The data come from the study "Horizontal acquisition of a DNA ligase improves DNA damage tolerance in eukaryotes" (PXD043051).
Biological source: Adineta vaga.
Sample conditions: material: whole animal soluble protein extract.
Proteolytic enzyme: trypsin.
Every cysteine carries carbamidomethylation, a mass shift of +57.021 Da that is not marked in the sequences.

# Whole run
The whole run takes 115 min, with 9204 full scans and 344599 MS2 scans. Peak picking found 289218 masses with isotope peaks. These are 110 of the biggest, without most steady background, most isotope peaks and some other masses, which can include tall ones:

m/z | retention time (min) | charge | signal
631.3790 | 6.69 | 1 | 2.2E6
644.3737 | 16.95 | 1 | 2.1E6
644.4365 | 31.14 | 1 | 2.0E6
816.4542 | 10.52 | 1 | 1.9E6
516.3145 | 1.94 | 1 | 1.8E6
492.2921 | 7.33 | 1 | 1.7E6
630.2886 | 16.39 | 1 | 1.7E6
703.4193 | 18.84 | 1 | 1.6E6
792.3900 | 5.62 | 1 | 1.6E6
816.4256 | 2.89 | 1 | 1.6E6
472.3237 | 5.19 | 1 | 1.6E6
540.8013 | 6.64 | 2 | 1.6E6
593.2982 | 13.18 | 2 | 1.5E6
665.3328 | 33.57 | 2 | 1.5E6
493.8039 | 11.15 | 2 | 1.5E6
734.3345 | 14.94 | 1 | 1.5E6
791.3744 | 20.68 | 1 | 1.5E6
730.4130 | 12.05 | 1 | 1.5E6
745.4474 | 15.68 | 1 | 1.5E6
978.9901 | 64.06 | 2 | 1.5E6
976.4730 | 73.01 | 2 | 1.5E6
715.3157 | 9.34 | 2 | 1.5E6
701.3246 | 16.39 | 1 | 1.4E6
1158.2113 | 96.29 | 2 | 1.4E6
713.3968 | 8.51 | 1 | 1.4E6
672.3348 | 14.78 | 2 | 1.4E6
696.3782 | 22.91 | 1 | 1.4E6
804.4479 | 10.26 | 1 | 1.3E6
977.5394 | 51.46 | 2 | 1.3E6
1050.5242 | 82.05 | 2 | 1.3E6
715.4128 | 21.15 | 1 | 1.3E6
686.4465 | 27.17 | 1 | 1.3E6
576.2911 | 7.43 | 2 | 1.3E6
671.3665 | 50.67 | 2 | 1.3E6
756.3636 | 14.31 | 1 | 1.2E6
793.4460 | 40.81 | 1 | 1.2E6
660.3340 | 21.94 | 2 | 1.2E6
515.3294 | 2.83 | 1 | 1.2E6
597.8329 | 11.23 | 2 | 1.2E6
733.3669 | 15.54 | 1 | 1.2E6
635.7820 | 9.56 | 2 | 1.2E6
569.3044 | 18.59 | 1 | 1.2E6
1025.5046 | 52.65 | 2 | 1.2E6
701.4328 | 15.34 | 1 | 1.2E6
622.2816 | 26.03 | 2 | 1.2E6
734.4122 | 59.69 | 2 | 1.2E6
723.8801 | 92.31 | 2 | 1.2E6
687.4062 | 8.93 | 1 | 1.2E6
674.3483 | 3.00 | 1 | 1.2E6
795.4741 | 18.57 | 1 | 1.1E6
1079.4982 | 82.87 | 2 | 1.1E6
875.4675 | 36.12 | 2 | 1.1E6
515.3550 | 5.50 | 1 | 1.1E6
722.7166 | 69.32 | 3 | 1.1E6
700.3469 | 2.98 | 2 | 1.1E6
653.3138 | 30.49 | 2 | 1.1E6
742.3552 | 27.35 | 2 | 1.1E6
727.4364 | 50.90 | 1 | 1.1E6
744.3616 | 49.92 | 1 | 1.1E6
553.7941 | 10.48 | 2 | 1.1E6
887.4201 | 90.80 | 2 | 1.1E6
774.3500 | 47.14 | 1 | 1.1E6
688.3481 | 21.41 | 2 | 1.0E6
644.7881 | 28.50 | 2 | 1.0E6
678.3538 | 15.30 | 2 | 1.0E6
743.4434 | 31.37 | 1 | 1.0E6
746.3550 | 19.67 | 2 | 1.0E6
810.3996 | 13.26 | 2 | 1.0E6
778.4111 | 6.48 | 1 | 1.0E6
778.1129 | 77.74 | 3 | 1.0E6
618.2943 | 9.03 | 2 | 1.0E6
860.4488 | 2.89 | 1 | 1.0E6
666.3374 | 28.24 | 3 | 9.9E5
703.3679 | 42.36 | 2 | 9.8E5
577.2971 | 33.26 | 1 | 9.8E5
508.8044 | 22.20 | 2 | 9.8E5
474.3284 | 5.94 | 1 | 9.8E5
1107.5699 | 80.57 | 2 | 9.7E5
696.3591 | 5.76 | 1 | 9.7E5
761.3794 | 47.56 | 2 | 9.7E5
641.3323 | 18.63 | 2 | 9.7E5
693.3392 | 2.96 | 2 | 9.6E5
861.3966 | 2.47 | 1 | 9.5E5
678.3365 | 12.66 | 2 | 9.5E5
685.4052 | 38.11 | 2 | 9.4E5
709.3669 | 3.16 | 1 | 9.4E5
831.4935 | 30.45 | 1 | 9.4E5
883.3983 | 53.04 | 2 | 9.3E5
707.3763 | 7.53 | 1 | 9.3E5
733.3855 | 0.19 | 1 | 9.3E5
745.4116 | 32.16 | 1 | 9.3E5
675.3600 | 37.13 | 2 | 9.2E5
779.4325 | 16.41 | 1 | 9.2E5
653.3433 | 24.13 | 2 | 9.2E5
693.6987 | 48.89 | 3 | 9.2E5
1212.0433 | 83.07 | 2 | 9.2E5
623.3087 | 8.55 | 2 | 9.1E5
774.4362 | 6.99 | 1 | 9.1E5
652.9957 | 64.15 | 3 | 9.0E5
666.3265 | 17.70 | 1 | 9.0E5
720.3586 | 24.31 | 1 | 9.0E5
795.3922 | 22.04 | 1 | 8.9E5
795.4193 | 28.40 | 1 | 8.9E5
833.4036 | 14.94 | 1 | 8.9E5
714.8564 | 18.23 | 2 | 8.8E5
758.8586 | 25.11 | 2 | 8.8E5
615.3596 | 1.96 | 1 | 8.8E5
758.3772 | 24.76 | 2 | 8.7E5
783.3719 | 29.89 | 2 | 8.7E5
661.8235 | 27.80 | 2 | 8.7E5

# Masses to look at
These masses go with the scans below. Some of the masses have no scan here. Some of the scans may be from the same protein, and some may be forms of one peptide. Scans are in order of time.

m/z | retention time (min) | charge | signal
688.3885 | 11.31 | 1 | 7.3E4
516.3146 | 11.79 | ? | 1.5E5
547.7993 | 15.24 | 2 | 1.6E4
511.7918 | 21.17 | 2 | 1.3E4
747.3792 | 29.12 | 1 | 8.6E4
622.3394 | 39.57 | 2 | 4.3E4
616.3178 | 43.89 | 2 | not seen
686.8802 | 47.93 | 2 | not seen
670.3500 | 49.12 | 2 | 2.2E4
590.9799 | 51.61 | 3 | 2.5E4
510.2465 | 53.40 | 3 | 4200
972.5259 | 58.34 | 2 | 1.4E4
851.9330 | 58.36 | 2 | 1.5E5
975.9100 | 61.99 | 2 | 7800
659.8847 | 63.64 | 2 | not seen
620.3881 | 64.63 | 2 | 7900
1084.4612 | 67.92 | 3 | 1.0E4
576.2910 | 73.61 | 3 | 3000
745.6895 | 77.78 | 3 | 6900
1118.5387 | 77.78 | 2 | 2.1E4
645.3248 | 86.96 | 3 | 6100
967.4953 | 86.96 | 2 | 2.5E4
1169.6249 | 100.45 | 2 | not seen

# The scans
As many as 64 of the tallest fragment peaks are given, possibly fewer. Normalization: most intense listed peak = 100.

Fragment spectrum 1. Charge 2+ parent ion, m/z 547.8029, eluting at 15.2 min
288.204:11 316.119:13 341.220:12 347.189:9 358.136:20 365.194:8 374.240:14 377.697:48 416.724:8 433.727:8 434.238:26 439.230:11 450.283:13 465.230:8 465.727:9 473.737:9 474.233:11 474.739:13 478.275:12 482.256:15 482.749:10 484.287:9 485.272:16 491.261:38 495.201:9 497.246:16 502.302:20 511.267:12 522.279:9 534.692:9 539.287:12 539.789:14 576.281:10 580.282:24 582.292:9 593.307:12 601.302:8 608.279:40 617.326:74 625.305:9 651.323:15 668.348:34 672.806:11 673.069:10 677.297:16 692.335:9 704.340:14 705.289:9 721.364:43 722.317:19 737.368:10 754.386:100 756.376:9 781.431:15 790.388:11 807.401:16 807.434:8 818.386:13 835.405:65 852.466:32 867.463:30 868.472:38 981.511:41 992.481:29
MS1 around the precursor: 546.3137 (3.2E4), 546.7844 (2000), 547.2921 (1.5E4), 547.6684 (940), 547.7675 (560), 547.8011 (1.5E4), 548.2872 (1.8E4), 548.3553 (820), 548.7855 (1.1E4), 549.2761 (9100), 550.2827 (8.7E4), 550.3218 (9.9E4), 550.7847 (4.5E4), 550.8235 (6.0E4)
Labelled peaks: y3 (374.240), y4 (502.302), y5 (617.326), y6 (754.386), y6++ (377.697), y7 (867.463), y7++ (434.238), y8 (981.511), y8++ (491.261), b3 (341.220), b4 (478.275), b5 (593.307), b6 (721.364), b7 (835.405), y4-H2O (484.287), y4-NH3 (485.272), y6-NH3 (737.368), y8-H2O++ (482.256), y8-NH3++ (482.749), b5-NH3 (576.281), b6-NH3 (704.340), b7-NH3 (818.386), a4 (450.283), precursor-NH3++ (539.287), internal-DQN (358.136), internal-NLH (365.194), precursor-NH3++ isotope (539.789)
Interpretation: LNLHDQNIK - 0.99

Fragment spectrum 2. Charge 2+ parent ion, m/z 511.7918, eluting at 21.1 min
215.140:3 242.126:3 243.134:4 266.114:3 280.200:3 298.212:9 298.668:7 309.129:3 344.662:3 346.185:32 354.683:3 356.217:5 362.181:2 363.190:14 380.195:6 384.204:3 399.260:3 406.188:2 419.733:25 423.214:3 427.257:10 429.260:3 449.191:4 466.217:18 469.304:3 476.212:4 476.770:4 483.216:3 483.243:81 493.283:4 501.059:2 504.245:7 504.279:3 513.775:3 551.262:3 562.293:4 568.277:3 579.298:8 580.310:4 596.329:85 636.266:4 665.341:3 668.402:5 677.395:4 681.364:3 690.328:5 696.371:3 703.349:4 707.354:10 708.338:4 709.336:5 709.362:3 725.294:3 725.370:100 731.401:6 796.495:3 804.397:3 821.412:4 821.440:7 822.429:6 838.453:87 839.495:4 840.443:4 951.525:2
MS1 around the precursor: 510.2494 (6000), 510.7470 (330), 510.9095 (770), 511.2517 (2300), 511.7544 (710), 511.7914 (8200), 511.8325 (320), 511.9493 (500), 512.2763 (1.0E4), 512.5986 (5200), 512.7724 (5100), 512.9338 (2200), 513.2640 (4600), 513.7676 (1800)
Labelled peaks: y3 (346.185), y4 (483.243), y4++ (242.126), y5 (596.329), y5++ (298.668), y6 (725.370), y6++ (363.190), y7 (838.453), y7++ (419.733), b3 (298.212), b4 (427.257), b6 (677.395), y4-NH3 (466.217), y5-NH3 (579.298), y6-H2O (707.354), y6-NH3 (708.338), y7-NH3 (821.440), b3-H2O (280.200), a4 (399.260), internal-LE-CO (215.140), internal-LE (243.134), internal-HGN (309.129), internal-LLE (356.217), internal-EIH-H2O (362.181), internal-EIH (380.195), internal-LLEI (469.304), internal-LEIH (493.283)
Interpretation: ALLEIHGNR - 0.99

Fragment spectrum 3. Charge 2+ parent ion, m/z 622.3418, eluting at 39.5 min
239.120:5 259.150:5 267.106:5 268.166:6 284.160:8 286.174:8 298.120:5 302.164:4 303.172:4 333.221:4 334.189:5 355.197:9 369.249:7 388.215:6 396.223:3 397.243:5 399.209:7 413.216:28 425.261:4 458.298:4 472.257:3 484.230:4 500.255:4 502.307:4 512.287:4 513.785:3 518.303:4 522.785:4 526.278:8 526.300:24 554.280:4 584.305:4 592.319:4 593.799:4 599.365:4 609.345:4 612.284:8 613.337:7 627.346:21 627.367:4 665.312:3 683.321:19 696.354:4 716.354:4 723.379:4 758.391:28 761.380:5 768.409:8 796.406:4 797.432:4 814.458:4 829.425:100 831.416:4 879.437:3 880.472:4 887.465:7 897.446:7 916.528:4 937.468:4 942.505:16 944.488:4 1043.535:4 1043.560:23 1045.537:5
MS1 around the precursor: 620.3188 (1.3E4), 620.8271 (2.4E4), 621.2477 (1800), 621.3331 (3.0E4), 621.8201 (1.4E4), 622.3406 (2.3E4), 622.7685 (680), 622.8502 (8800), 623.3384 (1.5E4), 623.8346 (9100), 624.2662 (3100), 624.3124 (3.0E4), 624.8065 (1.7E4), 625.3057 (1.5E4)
Labelled peaks: y3 (413.216), y4 (526.300), y5 (627.346), y6 (758.391), y7 (829.425), y8 (942.505), y9 (1043.560), y5-H2O (609.345), b3-H2O (284.160), b4-H2O (397.243), precursor-H2O++ (613.337), internal-TIA-H2O (268.166), internal-TIA (286.174)
Interpretation: SLTIAMTLHEK - 0.99

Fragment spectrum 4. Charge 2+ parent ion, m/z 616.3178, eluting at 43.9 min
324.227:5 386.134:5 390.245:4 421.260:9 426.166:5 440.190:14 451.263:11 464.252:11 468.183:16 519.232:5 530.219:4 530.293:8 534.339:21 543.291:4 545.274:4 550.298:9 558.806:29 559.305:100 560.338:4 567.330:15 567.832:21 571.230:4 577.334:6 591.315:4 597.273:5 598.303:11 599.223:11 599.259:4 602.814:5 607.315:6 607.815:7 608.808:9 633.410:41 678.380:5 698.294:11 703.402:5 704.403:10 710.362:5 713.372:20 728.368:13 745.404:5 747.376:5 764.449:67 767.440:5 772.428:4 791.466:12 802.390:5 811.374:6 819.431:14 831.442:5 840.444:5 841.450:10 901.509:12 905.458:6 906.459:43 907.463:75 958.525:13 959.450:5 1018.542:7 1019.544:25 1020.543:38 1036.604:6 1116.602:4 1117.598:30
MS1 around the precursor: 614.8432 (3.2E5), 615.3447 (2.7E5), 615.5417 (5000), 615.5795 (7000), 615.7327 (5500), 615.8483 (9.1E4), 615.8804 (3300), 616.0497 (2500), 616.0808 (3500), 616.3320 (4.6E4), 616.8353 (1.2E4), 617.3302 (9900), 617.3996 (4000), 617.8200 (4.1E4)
Labelled peaks: y3 (421.260), y4 (534.339), y5 (633.410), y6 (764.449), y7 (901.509), y7++ (451.263), y8 (958.525), y9++ (530.293), y10 (1116.602), y10++ (558.806), b5 (468.183), b6 (599.223), b7 (698.294), b8 (811.374), y10-NH3++ (550.298), a5 (440.190), a6 (571.230), precursor-H2O++ (607.315), precursor-NH3++ (607.815)
Interpretation: DGTGHMVLFVR - 0.99
Further peaks fit a co-eluting peptide: IPLSDNSIIEK [z=2] - b3 (324.227), y6 (703.402), b8 (840.444), y8 (905.458), y9 (1018.542)

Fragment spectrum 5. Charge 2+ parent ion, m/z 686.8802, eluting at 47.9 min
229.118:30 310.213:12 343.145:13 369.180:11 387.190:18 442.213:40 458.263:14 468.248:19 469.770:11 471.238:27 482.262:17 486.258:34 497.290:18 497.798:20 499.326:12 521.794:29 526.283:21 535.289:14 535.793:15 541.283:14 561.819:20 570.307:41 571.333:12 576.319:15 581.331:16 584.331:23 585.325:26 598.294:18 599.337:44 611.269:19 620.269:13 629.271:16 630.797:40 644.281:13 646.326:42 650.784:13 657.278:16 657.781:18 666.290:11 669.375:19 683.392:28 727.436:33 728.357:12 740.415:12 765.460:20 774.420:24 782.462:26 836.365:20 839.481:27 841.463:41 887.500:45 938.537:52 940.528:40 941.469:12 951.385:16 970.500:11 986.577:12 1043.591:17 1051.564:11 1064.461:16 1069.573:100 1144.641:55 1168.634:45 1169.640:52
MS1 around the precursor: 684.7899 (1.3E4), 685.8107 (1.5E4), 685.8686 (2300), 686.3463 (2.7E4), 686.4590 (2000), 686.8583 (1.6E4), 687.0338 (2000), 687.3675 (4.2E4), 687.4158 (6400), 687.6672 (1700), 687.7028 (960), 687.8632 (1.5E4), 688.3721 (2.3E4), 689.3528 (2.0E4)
Labelled peaks: none
Interpretation: unknown

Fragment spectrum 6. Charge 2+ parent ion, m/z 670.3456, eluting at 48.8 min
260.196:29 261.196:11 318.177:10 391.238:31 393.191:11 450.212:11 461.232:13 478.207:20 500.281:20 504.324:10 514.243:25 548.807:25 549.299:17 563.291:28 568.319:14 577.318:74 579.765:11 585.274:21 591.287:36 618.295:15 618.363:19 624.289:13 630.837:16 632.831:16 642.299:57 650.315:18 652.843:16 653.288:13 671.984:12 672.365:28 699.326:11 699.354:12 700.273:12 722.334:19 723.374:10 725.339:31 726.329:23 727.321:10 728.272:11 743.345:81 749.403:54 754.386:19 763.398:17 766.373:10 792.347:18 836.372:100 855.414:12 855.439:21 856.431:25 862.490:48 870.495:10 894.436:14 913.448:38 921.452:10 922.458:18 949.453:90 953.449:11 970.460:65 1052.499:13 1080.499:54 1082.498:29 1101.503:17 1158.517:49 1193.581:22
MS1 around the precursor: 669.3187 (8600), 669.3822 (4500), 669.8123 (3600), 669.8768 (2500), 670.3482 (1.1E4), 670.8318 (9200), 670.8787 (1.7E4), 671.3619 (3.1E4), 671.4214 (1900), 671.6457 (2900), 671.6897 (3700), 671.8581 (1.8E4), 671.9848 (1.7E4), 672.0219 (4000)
Labelled peaks: y2 (260.196), y3 (391.238), y4 (504.324), y5 (618.363), y6 (749.403), y7 (862.490), y8++ (500.281), y9++ (548.807), y10++ (577.318), b5 (478.207), b6 (591.287), b7 (722.334), b8 (836.372), b9 (949.453), b10 (1080.499), b11 (1193.581), y11-H2O++ (632.831), a5 (450.212), a6 (563.291), a10 (1052.499)
Interpretation: GEGPHLMNIMLK - 0.70; or GEGPHLMNLMLK - 0.30
The I/L forms fit the peaks equally well.

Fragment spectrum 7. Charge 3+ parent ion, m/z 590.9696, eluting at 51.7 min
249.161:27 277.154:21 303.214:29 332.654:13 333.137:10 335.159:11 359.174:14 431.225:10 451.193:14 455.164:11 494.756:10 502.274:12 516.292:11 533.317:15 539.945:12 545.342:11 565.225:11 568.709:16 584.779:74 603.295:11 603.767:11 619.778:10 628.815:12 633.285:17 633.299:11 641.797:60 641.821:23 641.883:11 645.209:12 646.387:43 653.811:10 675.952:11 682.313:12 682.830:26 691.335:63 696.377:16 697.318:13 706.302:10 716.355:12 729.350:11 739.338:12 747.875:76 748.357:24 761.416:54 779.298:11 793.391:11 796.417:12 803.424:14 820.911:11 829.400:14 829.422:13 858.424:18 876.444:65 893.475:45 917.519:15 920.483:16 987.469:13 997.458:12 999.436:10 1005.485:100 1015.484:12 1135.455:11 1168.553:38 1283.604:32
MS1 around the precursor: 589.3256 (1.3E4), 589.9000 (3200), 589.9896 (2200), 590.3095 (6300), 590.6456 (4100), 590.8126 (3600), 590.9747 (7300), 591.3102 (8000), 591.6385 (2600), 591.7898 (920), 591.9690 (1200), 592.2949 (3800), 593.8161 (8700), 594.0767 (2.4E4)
Labelled peaks: none
Interpretation: none found

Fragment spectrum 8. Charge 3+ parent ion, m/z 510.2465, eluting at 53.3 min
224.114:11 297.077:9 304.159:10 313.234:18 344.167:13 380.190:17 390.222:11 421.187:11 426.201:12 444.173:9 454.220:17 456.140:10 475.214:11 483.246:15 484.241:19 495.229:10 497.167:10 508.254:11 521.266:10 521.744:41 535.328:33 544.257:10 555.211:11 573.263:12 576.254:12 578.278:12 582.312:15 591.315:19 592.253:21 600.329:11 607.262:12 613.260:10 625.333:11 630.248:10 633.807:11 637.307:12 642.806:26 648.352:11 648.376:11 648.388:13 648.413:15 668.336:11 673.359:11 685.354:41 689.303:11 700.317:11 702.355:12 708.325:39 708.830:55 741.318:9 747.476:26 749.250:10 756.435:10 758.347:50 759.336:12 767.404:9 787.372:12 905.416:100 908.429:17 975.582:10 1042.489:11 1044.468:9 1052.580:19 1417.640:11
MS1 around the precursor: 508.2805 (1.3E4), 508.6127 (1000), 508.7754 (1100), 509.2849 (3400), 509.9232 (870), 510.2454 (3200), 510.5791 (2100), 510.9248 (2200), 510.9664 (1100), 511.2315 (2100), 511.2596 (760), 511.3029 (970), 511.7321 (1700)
Labelled peaks: none
Interpretation: unidentified

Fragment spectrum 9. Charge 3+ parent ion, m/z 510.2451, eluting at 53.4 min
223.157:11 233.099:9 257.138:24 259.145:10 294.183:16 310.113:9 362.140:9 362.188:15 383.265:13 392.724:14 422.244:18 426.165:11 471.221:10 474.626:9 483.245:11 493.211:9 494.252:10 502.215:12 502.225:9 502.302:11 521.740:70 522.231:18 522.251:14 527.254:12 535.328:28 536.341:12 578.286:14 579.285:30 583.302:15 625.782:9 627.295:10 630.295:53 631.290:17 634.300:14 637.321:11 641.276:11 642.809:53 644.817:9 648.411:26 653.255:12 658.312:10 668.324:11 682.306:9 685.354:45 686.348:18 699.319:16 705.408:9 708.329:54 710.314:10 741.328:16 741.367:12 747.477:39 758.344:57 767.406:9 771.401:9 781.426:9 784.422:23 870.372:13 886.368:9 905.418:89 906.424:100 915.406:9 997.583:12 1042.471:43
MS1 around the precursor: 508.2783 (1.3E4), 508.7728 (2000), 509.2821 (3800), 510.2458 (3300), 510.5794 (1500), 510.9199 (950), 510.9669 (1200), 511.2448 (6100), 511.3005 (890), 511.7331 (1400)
Labelled peaks: none
Interpretation: no confident match

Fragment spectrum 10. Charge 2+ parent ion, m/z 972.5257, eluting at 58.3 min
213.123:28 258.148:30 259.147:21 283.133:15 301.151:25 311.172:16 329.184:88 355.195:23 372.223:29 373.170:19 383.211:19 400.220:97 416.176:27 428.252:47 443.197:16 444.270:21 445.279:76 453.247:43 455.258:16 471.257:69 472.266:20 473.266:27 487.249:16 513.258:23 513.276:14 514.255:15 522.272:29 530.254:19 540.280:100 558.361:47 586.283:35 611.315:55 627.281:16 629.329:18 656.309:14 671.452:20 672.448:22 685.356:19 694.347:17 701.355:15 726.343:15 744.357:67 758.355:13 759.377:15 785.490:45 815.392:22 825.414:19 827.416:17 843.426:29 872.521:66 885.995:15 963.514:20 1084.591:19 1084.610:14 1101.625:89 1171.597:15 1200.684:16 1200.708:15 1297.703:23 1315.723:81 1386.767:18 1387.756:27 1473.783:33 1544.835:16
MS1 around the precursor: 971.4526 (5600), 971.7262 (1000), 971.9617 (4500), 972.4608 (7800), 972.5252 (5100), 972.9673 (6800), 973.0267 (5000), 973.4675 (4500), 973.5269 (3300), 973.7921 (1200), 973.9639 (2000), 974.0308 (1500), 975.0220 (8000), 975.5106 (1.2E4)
Labelled peaks: y4 (445.279), y5 (558.361), y6 (671.452), y7 (785.490), y8 (872.521), y10 (1101.625), b10 (843.426), y4-NH3 (428.252), y10-NH3 (1084.591), b10-H2O (825.414), precursor-H2O++ (963.514), internal-AQT (301.151), internal-DAQT (416.176)
Interpretation: SAIAAATADAQTSNLIQAVK - 0.85

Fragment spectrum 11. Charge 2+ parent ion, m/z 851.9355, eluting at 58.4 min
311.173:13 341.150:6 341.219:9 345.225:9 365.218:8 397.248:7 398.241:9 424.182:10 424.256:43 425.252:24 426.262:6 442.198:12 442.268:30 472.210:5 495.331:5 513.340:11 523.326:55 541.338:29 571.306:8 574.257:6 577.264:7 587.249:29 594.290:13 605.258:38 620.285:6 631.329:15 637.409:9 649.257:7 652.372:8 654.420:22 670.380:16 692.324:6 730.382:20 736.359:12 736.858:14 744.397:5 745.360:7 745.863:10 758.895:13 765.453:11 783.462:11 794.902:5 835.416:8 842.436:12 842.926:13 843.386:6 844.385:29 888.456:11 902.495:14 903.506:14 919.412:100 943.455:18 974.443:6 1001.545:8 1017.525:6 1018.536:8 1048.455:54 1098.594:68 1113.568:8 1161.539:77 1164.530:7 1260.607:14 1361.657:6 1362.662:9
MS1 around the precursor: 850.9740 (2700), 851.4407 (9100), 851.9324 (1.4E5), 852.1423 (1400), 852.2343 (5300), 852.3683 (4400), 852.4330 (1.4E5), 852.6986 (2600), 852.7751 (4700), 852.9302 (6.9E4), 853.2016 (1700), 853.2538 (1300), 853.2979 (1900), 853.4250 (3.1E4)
Labelled peaks: none
Interpretation: unknown
Some peaks fit a peptide that may have been co-isolated: LVQTVIEPMACDGLR [z=2] - b3 (341.219), y3 (345.225), b4 (442.268), b5 (541.338), y5 (620.285), b6 (654.420), b7 (783.462), y8 (919.412), y9 (1048.455), y10 (1161.539), y11 (1260.607), y12 (1361.657)

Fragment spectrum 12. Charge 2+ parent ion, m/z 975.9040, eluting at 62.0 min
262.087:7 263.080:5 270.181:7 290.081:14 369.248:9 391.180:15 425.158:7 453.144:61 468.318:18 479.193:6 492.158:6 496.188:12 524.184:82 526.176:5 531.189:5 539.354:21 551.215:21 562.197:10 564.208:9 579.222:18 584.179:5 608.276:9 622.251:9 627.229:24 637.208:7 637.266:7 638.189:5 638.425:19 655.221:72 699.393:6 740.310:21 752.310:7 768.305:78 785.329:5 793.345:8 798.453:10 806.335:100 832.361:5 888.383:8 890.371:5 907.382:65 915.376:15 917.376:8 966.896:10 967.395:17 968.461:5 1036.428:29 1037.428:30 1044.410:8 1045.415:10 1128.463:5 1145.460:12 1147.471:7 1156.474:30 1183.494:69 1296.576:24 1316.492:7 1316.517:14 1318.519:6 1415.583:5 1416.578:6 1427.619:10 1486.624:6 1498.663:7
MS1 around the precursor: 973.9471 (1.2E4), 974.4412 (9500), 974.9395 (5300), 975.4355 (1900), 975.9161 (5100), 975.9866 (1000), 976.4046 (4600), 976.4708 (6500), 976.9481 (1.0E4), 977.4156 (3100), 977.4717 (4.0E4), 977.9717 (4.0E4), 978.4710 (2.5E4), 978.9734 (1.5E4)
Labelled peaks: y3 (391.180), y4 (551.215), y5 (622.251), y7 (806.335), y8 (907.382), y9 (1036.428), y10 (1183.494), y11 (1296.576), y12 (1427.619), y13 (1498.663), b2 (290.081), b3 (453.144), b4 (524.184), b5 (655.221), b6 (768.305), b7 (915.376), b8 (1044.410), b9 (1145.460), b5-H2O (637.208), a2 (262.087), a4 (496.188), a5 (627.229), a6 (740.310), precursor-H2O++ (966.896), precursor-NH3++ (967.395), internal-PSACD (531.189), y9 isotope (1037.428), b8 isotope (1045.415)
Interpretation: CEYAMIFETPSACDEK - 0.99

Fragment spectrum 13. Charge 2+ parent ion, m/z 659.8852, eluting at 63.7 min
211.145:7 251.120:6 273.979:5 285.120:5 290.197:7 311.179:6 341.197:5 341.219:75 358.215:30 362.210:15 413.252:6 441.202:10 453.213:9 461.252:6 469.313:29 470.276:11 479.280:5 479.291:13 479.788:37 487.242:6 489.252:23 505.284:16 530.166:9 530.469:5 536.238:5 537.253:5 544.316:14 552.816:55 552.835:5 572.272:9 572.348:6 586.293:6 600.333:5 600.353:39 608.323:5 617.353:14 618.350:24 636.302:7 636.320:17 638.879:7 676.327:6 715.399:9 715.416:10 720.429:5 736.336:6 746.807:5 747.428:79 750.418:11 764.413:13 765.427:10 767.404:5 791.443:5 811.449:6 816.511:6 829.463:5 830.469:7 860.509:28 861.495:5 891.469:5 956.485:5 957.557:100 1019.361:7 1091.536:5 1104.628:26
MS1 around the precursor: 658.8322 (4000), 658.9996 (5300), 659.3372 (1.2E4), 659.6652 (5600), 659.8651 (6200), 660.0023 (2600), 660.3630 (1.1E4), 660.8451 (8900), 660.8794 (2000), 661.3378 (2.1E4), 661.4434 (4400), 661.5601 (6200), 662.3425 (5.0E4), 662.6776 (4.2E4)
Labelled peaks: y3 (341.219), y4 (469.313), y5 (600.353), y6 (747.428), y7 (860.509), y8 (957.557), y8++ (479.280), y9 (1104.628), y9++ (552.816), b3 (362.210), b5 (572.348), internal-PL (211.145), internal-LFP (358.215), internal-PLFM (489.252), internal-FPLF (505.284)
Interpretation: TLFPLFMKPPK - 0.99

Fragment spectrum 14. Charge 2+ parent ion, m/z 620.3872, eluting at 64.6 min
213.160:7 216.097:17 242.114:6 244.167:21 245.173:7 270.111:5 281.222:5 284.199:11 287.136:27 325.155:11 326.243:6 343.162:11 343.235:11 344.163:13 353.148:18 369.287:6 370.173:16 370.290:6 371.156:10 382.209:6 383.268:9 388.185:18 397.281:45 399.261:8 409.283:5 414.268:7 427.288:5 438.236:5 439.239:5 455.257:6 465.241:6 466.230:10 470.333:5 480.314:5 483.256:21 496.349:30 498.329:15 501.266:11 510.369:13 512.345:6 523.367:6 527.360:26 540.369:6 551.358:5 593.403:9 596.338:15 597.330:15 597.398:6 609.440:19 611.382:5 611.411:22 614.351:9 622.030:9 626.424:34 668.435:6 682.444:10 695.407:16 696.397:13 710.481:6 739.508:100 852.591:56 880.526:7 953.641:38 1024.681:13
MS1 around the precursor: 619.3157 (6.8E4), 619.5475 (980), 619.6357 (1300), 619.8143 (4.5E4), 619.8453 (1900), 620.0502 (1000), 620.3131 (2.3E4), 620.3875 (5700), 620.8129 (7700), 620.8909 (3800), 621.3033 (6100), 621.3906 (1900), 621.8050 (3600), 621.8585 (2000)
Labelled peaks: y2 (244.167), y3 (343.235), y4 (414.268), y5 (527.360), y6 (626.424), y7 (739.508), y8 (852.591), y9 (953.641), y10 (1024.681), b2 (216.097), b3 (287.136), b4 (388.185), b5 (501.266), b6 (614.351), b3-NH3 (270.111), b4-H2O (370.173), b4-NH3 (371.156), b5-H2O (483.256), b6-H2O (596.338), b6-NH3 (597.330), b7-H2O (695.407), b7-NH3 (696.397), b9-NH3 (880.526), precursor-H2O++ (611.382), internal-LV (213.160), internal-VIA (284.199), internal-ILV (326.243), internal-VIAV (383.268), internal-LVIA (397.281), internal-ATIL (399.261)
Interpretation: TNATILVIAVPK - 0.99

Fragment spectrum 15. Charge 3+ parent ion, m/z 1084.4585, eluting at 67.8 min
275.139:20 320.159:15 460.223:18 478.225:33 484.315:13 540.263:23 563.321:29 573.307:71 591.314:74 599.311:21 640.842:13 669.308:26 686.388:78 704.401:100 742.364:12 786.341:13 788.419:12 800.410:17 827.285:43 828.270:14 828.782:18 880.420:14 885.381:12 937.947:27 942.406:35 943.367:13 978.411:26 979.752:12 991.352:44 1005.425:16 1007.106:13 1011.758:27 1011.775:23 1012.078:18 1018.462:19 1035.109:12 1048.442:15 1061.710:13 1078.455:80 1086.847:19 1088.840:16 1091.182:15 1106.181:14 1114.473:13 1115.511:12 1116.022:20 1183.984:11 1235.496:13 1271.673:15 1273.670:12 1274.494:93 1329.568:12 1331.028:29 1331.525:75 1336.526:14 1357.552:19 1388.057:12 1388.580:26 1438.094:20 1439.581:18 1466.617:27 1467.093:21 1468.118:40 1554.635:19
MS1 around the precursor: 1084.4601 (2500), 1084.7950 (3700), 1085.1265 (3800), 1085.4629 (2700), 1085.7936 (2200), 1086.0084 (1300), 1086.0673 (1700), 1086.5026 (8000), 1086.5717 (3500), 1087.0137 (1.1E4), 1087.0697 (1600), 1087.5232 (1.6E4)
Labelled peaks: none
Interpretation: unknown

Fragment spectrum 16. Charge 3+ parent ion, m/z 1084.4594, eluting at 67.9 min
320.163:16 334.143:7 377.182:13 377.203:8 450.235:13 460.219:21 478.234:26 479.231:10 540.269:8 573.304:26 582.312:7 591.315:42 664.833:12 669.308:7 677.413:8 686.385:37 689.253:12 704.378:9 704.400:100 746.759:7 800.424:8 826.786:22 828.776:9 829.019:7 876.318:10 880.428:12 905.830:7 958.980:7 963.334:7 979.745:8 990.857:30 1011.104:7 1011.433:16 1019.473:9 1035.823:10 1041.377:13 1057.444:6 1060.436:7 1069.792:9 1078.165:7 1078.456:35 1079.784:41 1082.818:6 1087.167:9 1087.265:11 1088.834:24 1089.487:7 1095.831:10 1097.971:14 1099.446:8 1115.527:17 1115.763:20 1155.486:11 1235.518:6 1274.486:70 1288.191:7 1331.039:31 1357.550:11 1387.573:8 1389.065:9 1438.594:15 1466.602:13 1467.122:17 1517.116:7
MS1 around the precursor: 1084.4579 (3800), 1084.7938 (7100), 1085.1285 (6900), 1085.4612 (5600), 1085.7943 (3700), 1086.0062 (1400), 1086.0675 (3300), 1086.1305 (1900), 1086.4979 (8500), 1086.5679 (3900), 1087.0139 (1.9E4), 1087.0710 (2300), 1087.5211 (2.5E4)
Labelled peaks: none
Interpretation: unknown

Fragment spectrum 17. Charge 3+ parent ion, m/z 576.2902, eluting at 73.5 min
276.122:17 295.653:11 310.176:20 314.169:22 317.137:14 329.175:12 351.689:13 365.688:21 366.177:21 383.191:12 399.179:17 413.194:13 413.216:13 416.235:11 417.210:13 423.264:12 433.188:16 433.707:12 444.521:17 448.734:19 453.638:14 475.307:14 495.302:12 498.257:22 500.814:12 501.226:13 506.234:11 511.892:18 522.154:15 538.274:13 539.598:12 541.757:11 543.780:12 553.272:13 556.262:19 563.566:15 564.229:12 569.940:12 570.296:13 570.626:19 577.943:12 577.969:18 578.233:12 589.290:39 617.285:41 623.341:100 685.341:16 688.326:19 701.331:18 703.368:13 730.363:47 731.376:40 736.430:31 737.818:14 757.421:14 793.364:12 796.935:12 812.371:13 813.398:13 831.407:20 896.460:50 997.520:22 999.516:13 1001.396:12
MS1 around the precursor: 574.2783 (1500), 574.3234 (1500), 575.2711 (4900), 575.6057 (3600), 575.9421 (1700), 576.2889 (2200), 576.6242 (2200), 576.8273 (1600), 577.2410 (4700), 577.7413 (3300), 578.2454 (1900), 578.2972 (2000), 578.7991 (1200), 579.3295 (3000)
Labelled peaks: y2 (310.176), y3 (423.264), y5 (623.341), y6 (736.430), y7 (896.460), y7++ (448.734), y8 (997.520), b4 (399.179), b6 (617.285), b7 (730.363), b7++ (365.688), b8 (831.407), b8-H2O (813.398), a6 (589.290), precursor-H2O+++ (570.296), precursor-NH3+++ (570.626), internal-HGAF (413.194)
Interpretation: FGHGAFLTCLEALYK - 0.99

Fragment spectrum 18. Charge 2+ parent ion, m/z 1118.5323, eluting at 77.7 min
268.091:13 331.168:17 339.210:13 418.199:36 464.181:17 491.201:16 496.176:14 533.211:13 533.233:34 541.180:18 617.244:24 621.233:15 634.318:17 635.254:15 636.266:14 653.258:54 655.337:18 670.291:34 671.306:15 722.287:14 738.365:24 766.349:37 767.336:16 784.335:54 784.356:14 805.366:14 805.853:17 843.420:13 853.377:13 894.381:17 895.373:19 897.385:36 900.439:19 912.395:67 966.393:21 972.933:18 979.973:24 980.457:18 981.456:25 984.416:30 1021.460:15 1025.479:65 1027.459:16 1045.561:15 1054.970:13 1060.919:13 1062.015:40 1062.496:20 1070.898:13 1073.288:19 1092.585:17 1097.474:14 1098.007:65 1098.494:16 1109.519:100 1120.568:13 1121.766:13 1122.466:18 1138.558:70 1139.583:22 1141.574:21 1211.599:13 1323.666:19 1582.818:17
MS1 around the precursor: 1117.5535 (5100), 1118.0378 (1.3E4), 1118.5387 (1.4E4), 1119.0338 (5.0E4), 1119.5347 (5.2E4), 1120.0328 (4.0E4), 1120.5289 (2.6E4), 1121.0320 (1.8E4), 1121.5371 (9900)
Labelled peaks: y3 (418.199), y4 (533.233), y5 (670.291), y6 (784.335), y7 (912.395), y8 (1025.479), y9 (1138.558), y13 (1582.818), y16++ (979.973), b5 (653.258), b6 (766.349), b7 (897.385), b8 (984.416), b11 (1323.666), y7-H2O (894.381), y7-NH3 (895.373), y9-H2O (1120.568), b5-H2O (635.254), b8-H2O (966.393), b14-NH3++ (843.420), b15-H2O++ (900.439), precursor-NH3++ (1109.519), internal-NHDE (496.176)
Interpretation: LYCSELMSILLQNHDENR via the M+1 peak - 0.99

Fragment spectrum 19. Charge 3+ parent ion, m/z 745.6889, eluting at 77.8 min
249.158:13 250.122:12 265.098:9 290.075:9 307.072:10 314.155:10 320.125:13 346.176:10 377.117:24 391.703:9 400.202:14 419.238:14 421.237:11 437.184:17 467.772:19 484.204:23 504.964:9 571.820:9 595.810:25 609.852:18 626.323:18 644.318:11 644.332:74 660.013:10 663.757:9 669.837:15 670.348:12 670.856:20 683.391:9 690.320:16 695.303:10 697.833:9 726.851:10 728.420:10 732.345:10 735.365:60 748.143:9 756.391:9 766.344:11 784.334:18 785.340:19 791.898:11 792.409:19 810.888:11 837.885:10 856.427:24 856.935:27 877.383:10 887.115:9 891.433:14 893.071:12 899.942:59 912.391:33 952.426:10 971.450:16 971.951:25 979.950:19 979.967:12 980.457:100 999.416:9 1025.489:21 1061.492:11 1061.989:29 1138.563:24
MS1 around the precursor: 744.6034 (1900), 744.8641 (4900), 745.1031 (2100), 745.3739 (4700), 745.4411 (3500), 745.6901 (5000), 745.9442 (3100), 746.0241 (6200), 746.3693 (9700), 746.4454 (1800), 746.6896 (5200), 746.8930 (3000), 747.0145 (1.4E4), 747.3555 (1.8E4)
Labelled peaks: y6 (784.334), y7 (912.391), y8 (1025.489), y9 (1138.563), y10++ (626.323), y11++ (669.837), y12++ (735.365), y13++ (791.898), y14++ (856.427), y15++ (899.942), y16++ (979.950), y17++ (1061.492), b3 (437.184), b6 (766.344), y12-NH3++ (726.851), y15-NH3++ (891.433), y16-NH3++ (971.450), a2 (249.158), y14++ isotope (856.935), y16-NH3++ isotope (971.951)
Interpretation: LYCSELMSILLQNHDENR - 0.99

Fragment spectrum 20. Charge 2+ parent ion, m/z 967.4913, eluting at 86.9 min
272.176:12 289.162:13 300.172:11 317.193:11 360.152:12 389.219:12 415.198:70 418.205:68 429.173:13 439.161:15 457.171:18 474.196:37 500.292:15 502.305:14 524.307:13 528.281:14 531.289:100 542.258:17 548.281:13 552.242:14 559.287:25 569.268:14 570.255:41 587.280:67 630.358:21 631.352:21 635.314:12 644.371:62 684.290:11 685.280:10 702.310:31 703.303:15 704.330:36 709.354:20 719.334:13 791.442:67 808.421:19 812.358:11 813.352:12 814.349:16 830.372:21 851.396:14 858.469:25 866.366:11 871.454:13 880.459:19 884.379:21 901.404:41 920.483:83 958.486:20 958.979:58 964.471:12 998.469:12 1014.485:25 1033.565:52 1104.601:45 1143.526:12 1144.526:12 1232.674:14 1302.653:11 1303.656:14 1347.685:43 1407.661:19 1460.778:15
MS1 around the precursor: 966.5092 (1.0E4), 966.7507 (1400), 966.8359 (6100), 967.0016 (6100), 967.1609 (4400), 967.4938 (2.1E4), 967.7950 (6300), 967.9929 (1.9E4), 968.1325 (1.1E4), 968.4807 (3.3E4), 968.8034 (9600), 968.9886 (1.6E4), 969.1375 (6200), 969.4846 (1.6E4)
Labelled peaks: y2 (289.162), y3 (418.205), y4 (531.289), y5 (644.371), y6 (791.442), y7 (920.483), y11 (1347.685), y12 (1460.778), y15++ (880.459), b4 (360.152), b5 (474.196), b6 (587.280), b10 (1014.485), b11 (1143.526), y15-H2O++ (871.454), b5-NH3 (457.171), b6-H2O (569.268), b6-NH3 (570.255), a6 (559.287), precursor-H2O++ (958.486), precursor-NH3++ (958.979), b11 isotope (1144.526)
Interpretation: SSQGNIEQAVEFILENR - 0.99
Further peaks fit a co-eluting peptide: FGLALECGNIDIALEAAR [z=2] - y3 (317.193), b4 (389.219), b5 (502.305), y6 (630.358), y8 (858.469), y12 (1302.653)

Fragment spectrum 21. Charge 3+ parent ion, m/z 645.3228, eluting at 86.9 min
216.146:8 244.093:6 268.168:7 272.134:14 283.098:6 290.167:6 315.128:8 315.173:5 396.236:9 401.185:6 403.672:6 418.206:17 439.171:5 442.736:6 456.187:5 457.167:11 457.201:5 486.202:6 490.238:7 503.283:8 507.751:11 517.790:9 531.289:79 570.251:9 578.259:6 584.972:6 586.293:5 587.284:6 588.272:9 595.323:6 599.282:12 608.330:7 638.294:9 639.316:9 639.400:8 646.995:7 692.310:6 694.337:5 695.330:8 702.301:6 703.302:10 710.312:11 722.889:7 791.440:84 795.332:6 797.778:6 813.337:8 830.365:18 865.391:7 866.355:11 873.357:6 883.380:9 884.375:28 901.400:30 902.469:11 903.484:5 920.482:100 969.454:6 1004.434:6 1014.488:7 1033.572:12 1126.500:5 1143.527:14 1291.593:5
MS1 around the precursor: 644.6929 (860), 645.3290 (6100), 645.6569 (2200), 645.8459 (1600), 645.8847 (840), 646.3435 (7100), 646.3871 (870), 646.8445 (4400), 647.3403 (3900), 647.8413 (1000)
Same neutral mass as scan 20, in a different charge state and at about the same time. The peaks in common include scan 20's b6, b10, b11, y3, y4, y6 and y7.
Labelled peaks: y3 (418.206), y4 (531.289), y6 (791.440), y7 (920.482), b6 (587.284), b10 (1014.488), b11 (1143.527), y2-NH3 (272.134), y7-H2O (902.469), b5-H2O (456.187), b5-NH3 (457.167), b6-NH3 (570.251), b11-NH3 (1126.500), precursor-H2O+++ (639.316), internal-EN (244.093), internal-EFIL (503.283)
Interpretation: SSQGNIEQAVEFILENR - 0.90

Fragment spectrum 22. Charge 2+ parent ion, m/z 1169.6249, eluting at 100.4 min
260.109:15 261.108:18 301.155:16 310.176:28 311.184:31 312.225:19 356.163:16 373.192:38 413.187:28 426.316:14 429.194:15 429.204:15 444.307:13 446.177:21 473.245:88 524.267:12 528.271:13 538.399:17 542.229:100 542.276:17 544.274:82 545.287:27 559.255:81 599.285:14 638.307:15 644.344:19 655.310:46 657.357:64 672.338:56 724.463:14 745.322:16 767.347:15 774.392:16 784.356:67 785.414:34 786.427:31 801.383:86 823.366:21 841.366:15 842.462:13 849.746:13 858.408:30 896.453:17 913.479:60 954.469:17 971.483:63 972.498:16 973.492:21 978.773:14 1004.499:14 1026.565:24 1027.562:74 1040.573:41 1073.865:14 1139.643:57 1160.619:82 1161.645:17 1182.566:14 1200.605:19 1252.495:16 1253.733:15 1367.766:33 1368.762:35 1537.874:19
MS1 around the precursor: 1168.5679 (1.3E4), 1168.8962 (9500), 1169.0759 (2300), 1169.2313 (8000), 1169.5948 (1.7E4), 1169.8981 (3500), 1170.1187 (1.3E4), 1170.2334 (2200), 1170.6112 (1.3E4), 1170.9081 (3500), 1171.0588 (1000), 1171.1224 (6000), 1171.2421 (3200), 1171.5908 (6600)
Labelled peaks: y2 (310.176), y3 (473.245), y4 (544.274), y5 (657.357), y6 (785.414), y7 (913.479), y8 (1026.565), y9 (1139.643), y11 (1367.766), y13 (1537.874), b2 (260.109), b3 (373.192), b5 (559.255), b6 (672.338), b7 (801.383), b8 (858.408), b9 (971.483), y7-NH3 (896.453), b3-NH3 (356.163), b4-NH3 (413.187), b5-NH3 (542.229), b6-NH3 (655.310), b7-NH3 (784.356), b8-NH3 (841.366), b9-NH3 (954.469), b11-NH3 (1182.566), a6 (644.344), precursor-H2O++ (1160.619), y11 isotope (1368.762)
Interpretation: QMLGELEGIDILLQQLAYYK - 0.99

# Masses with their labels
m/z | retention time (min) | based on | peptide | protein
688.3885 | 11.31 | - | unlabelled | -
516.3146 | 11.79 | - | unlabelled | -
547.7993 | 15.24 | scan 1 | LNLHDQNIK | NEDD8 ultimate buster 1 (A0A814TES7)
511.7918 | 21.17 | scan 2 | ALLEIHGNR | NEDD8 ultimate buster 1 (A0A814TES7)
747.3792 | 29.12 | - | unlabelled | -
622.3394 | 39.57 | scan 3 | SLTIAMTLHEK | a variant or close relative of NEDD8 ultimate buster 1 (A0A814TES7)
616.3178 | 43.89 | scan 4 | DGTGHMVLFVR | NEDD8 ultimate buster 1 (A0A814TES7)
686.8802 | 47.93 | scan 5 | unlabelled | -
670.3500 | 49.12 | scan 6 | GEGPHLMNIMLK (I or L uncertain) | Beta-catenin-like protein 1 (A0A814C5N7)
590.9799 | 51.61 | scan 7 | unlabelled | -
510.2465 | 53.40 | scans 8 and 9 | unlabelled | -
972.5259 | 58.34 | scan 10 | SAIAAATADAQTSNLIQAVK | NEDD8 ultimate buster 1 (A0A814TES7)
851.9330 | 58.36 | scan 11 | unlabelled | -
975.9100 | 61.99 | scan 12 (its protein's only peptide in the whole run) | CEYAMIFETPSACDEK | Glucosidase 2 subunit beta (A0A814LIS5) (rests on one peptide)
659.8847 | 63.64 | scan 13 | TLFPLFMKPPK | Beta-catenin-like protein 1 (A0A814C5N7)
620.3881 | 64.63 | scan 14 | TNATILVIAVPK | NEDD8 ultimate buster 1 (A0A814TES7)
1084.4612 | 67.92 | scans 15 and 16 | unlabelled | -
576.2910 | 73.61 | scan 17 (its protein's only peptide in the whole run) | FGHGAFLTCLEALYK | Uncharacterized protein (A0A813YNW3) (rests on one peptide)
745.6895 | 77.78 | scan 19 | LYCSELMSILLQNHDENR | Beta-catenin-like protein 1 (A0A814C5N7)
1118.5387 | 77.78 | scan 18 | LYCSELMSILLQNHDENR via the M+1 peak | Beta-catenin-like protein 1 (A0A814C5N7)
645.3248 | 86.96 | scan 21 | SSQGNIEQAVEFILENR | NEDD8 ultimate buster 1 (A0A814TES7)
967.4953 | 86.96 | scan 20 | SSQGNIEQAVEFILENR | NEDD8 ultimate buster 1 (A0A814TES7)
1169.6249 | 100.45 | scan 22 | QMLGELEGIDILLQQLAYYK | Beta-catenin-like protein 1 (A0A814C5N7)

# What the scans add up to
- Scans 1, 2, 3, 4, 10, 14, 20 and 21: 7 peptides of NEDD8 ultimate buster 1 (XAT740_LOCUS21354, A0A814TES7, Adineta ricciae) or of its close relatives.
- Scans 6, 13, 18, 19 and 22: 4 peptides of Beta-catenin-like protein 1 (OKA104_LOCUS17328, A0A814C5N7, Adineta steineri). These scans cover residues 271-308, 344-355 and 392-402 of its 581 residues.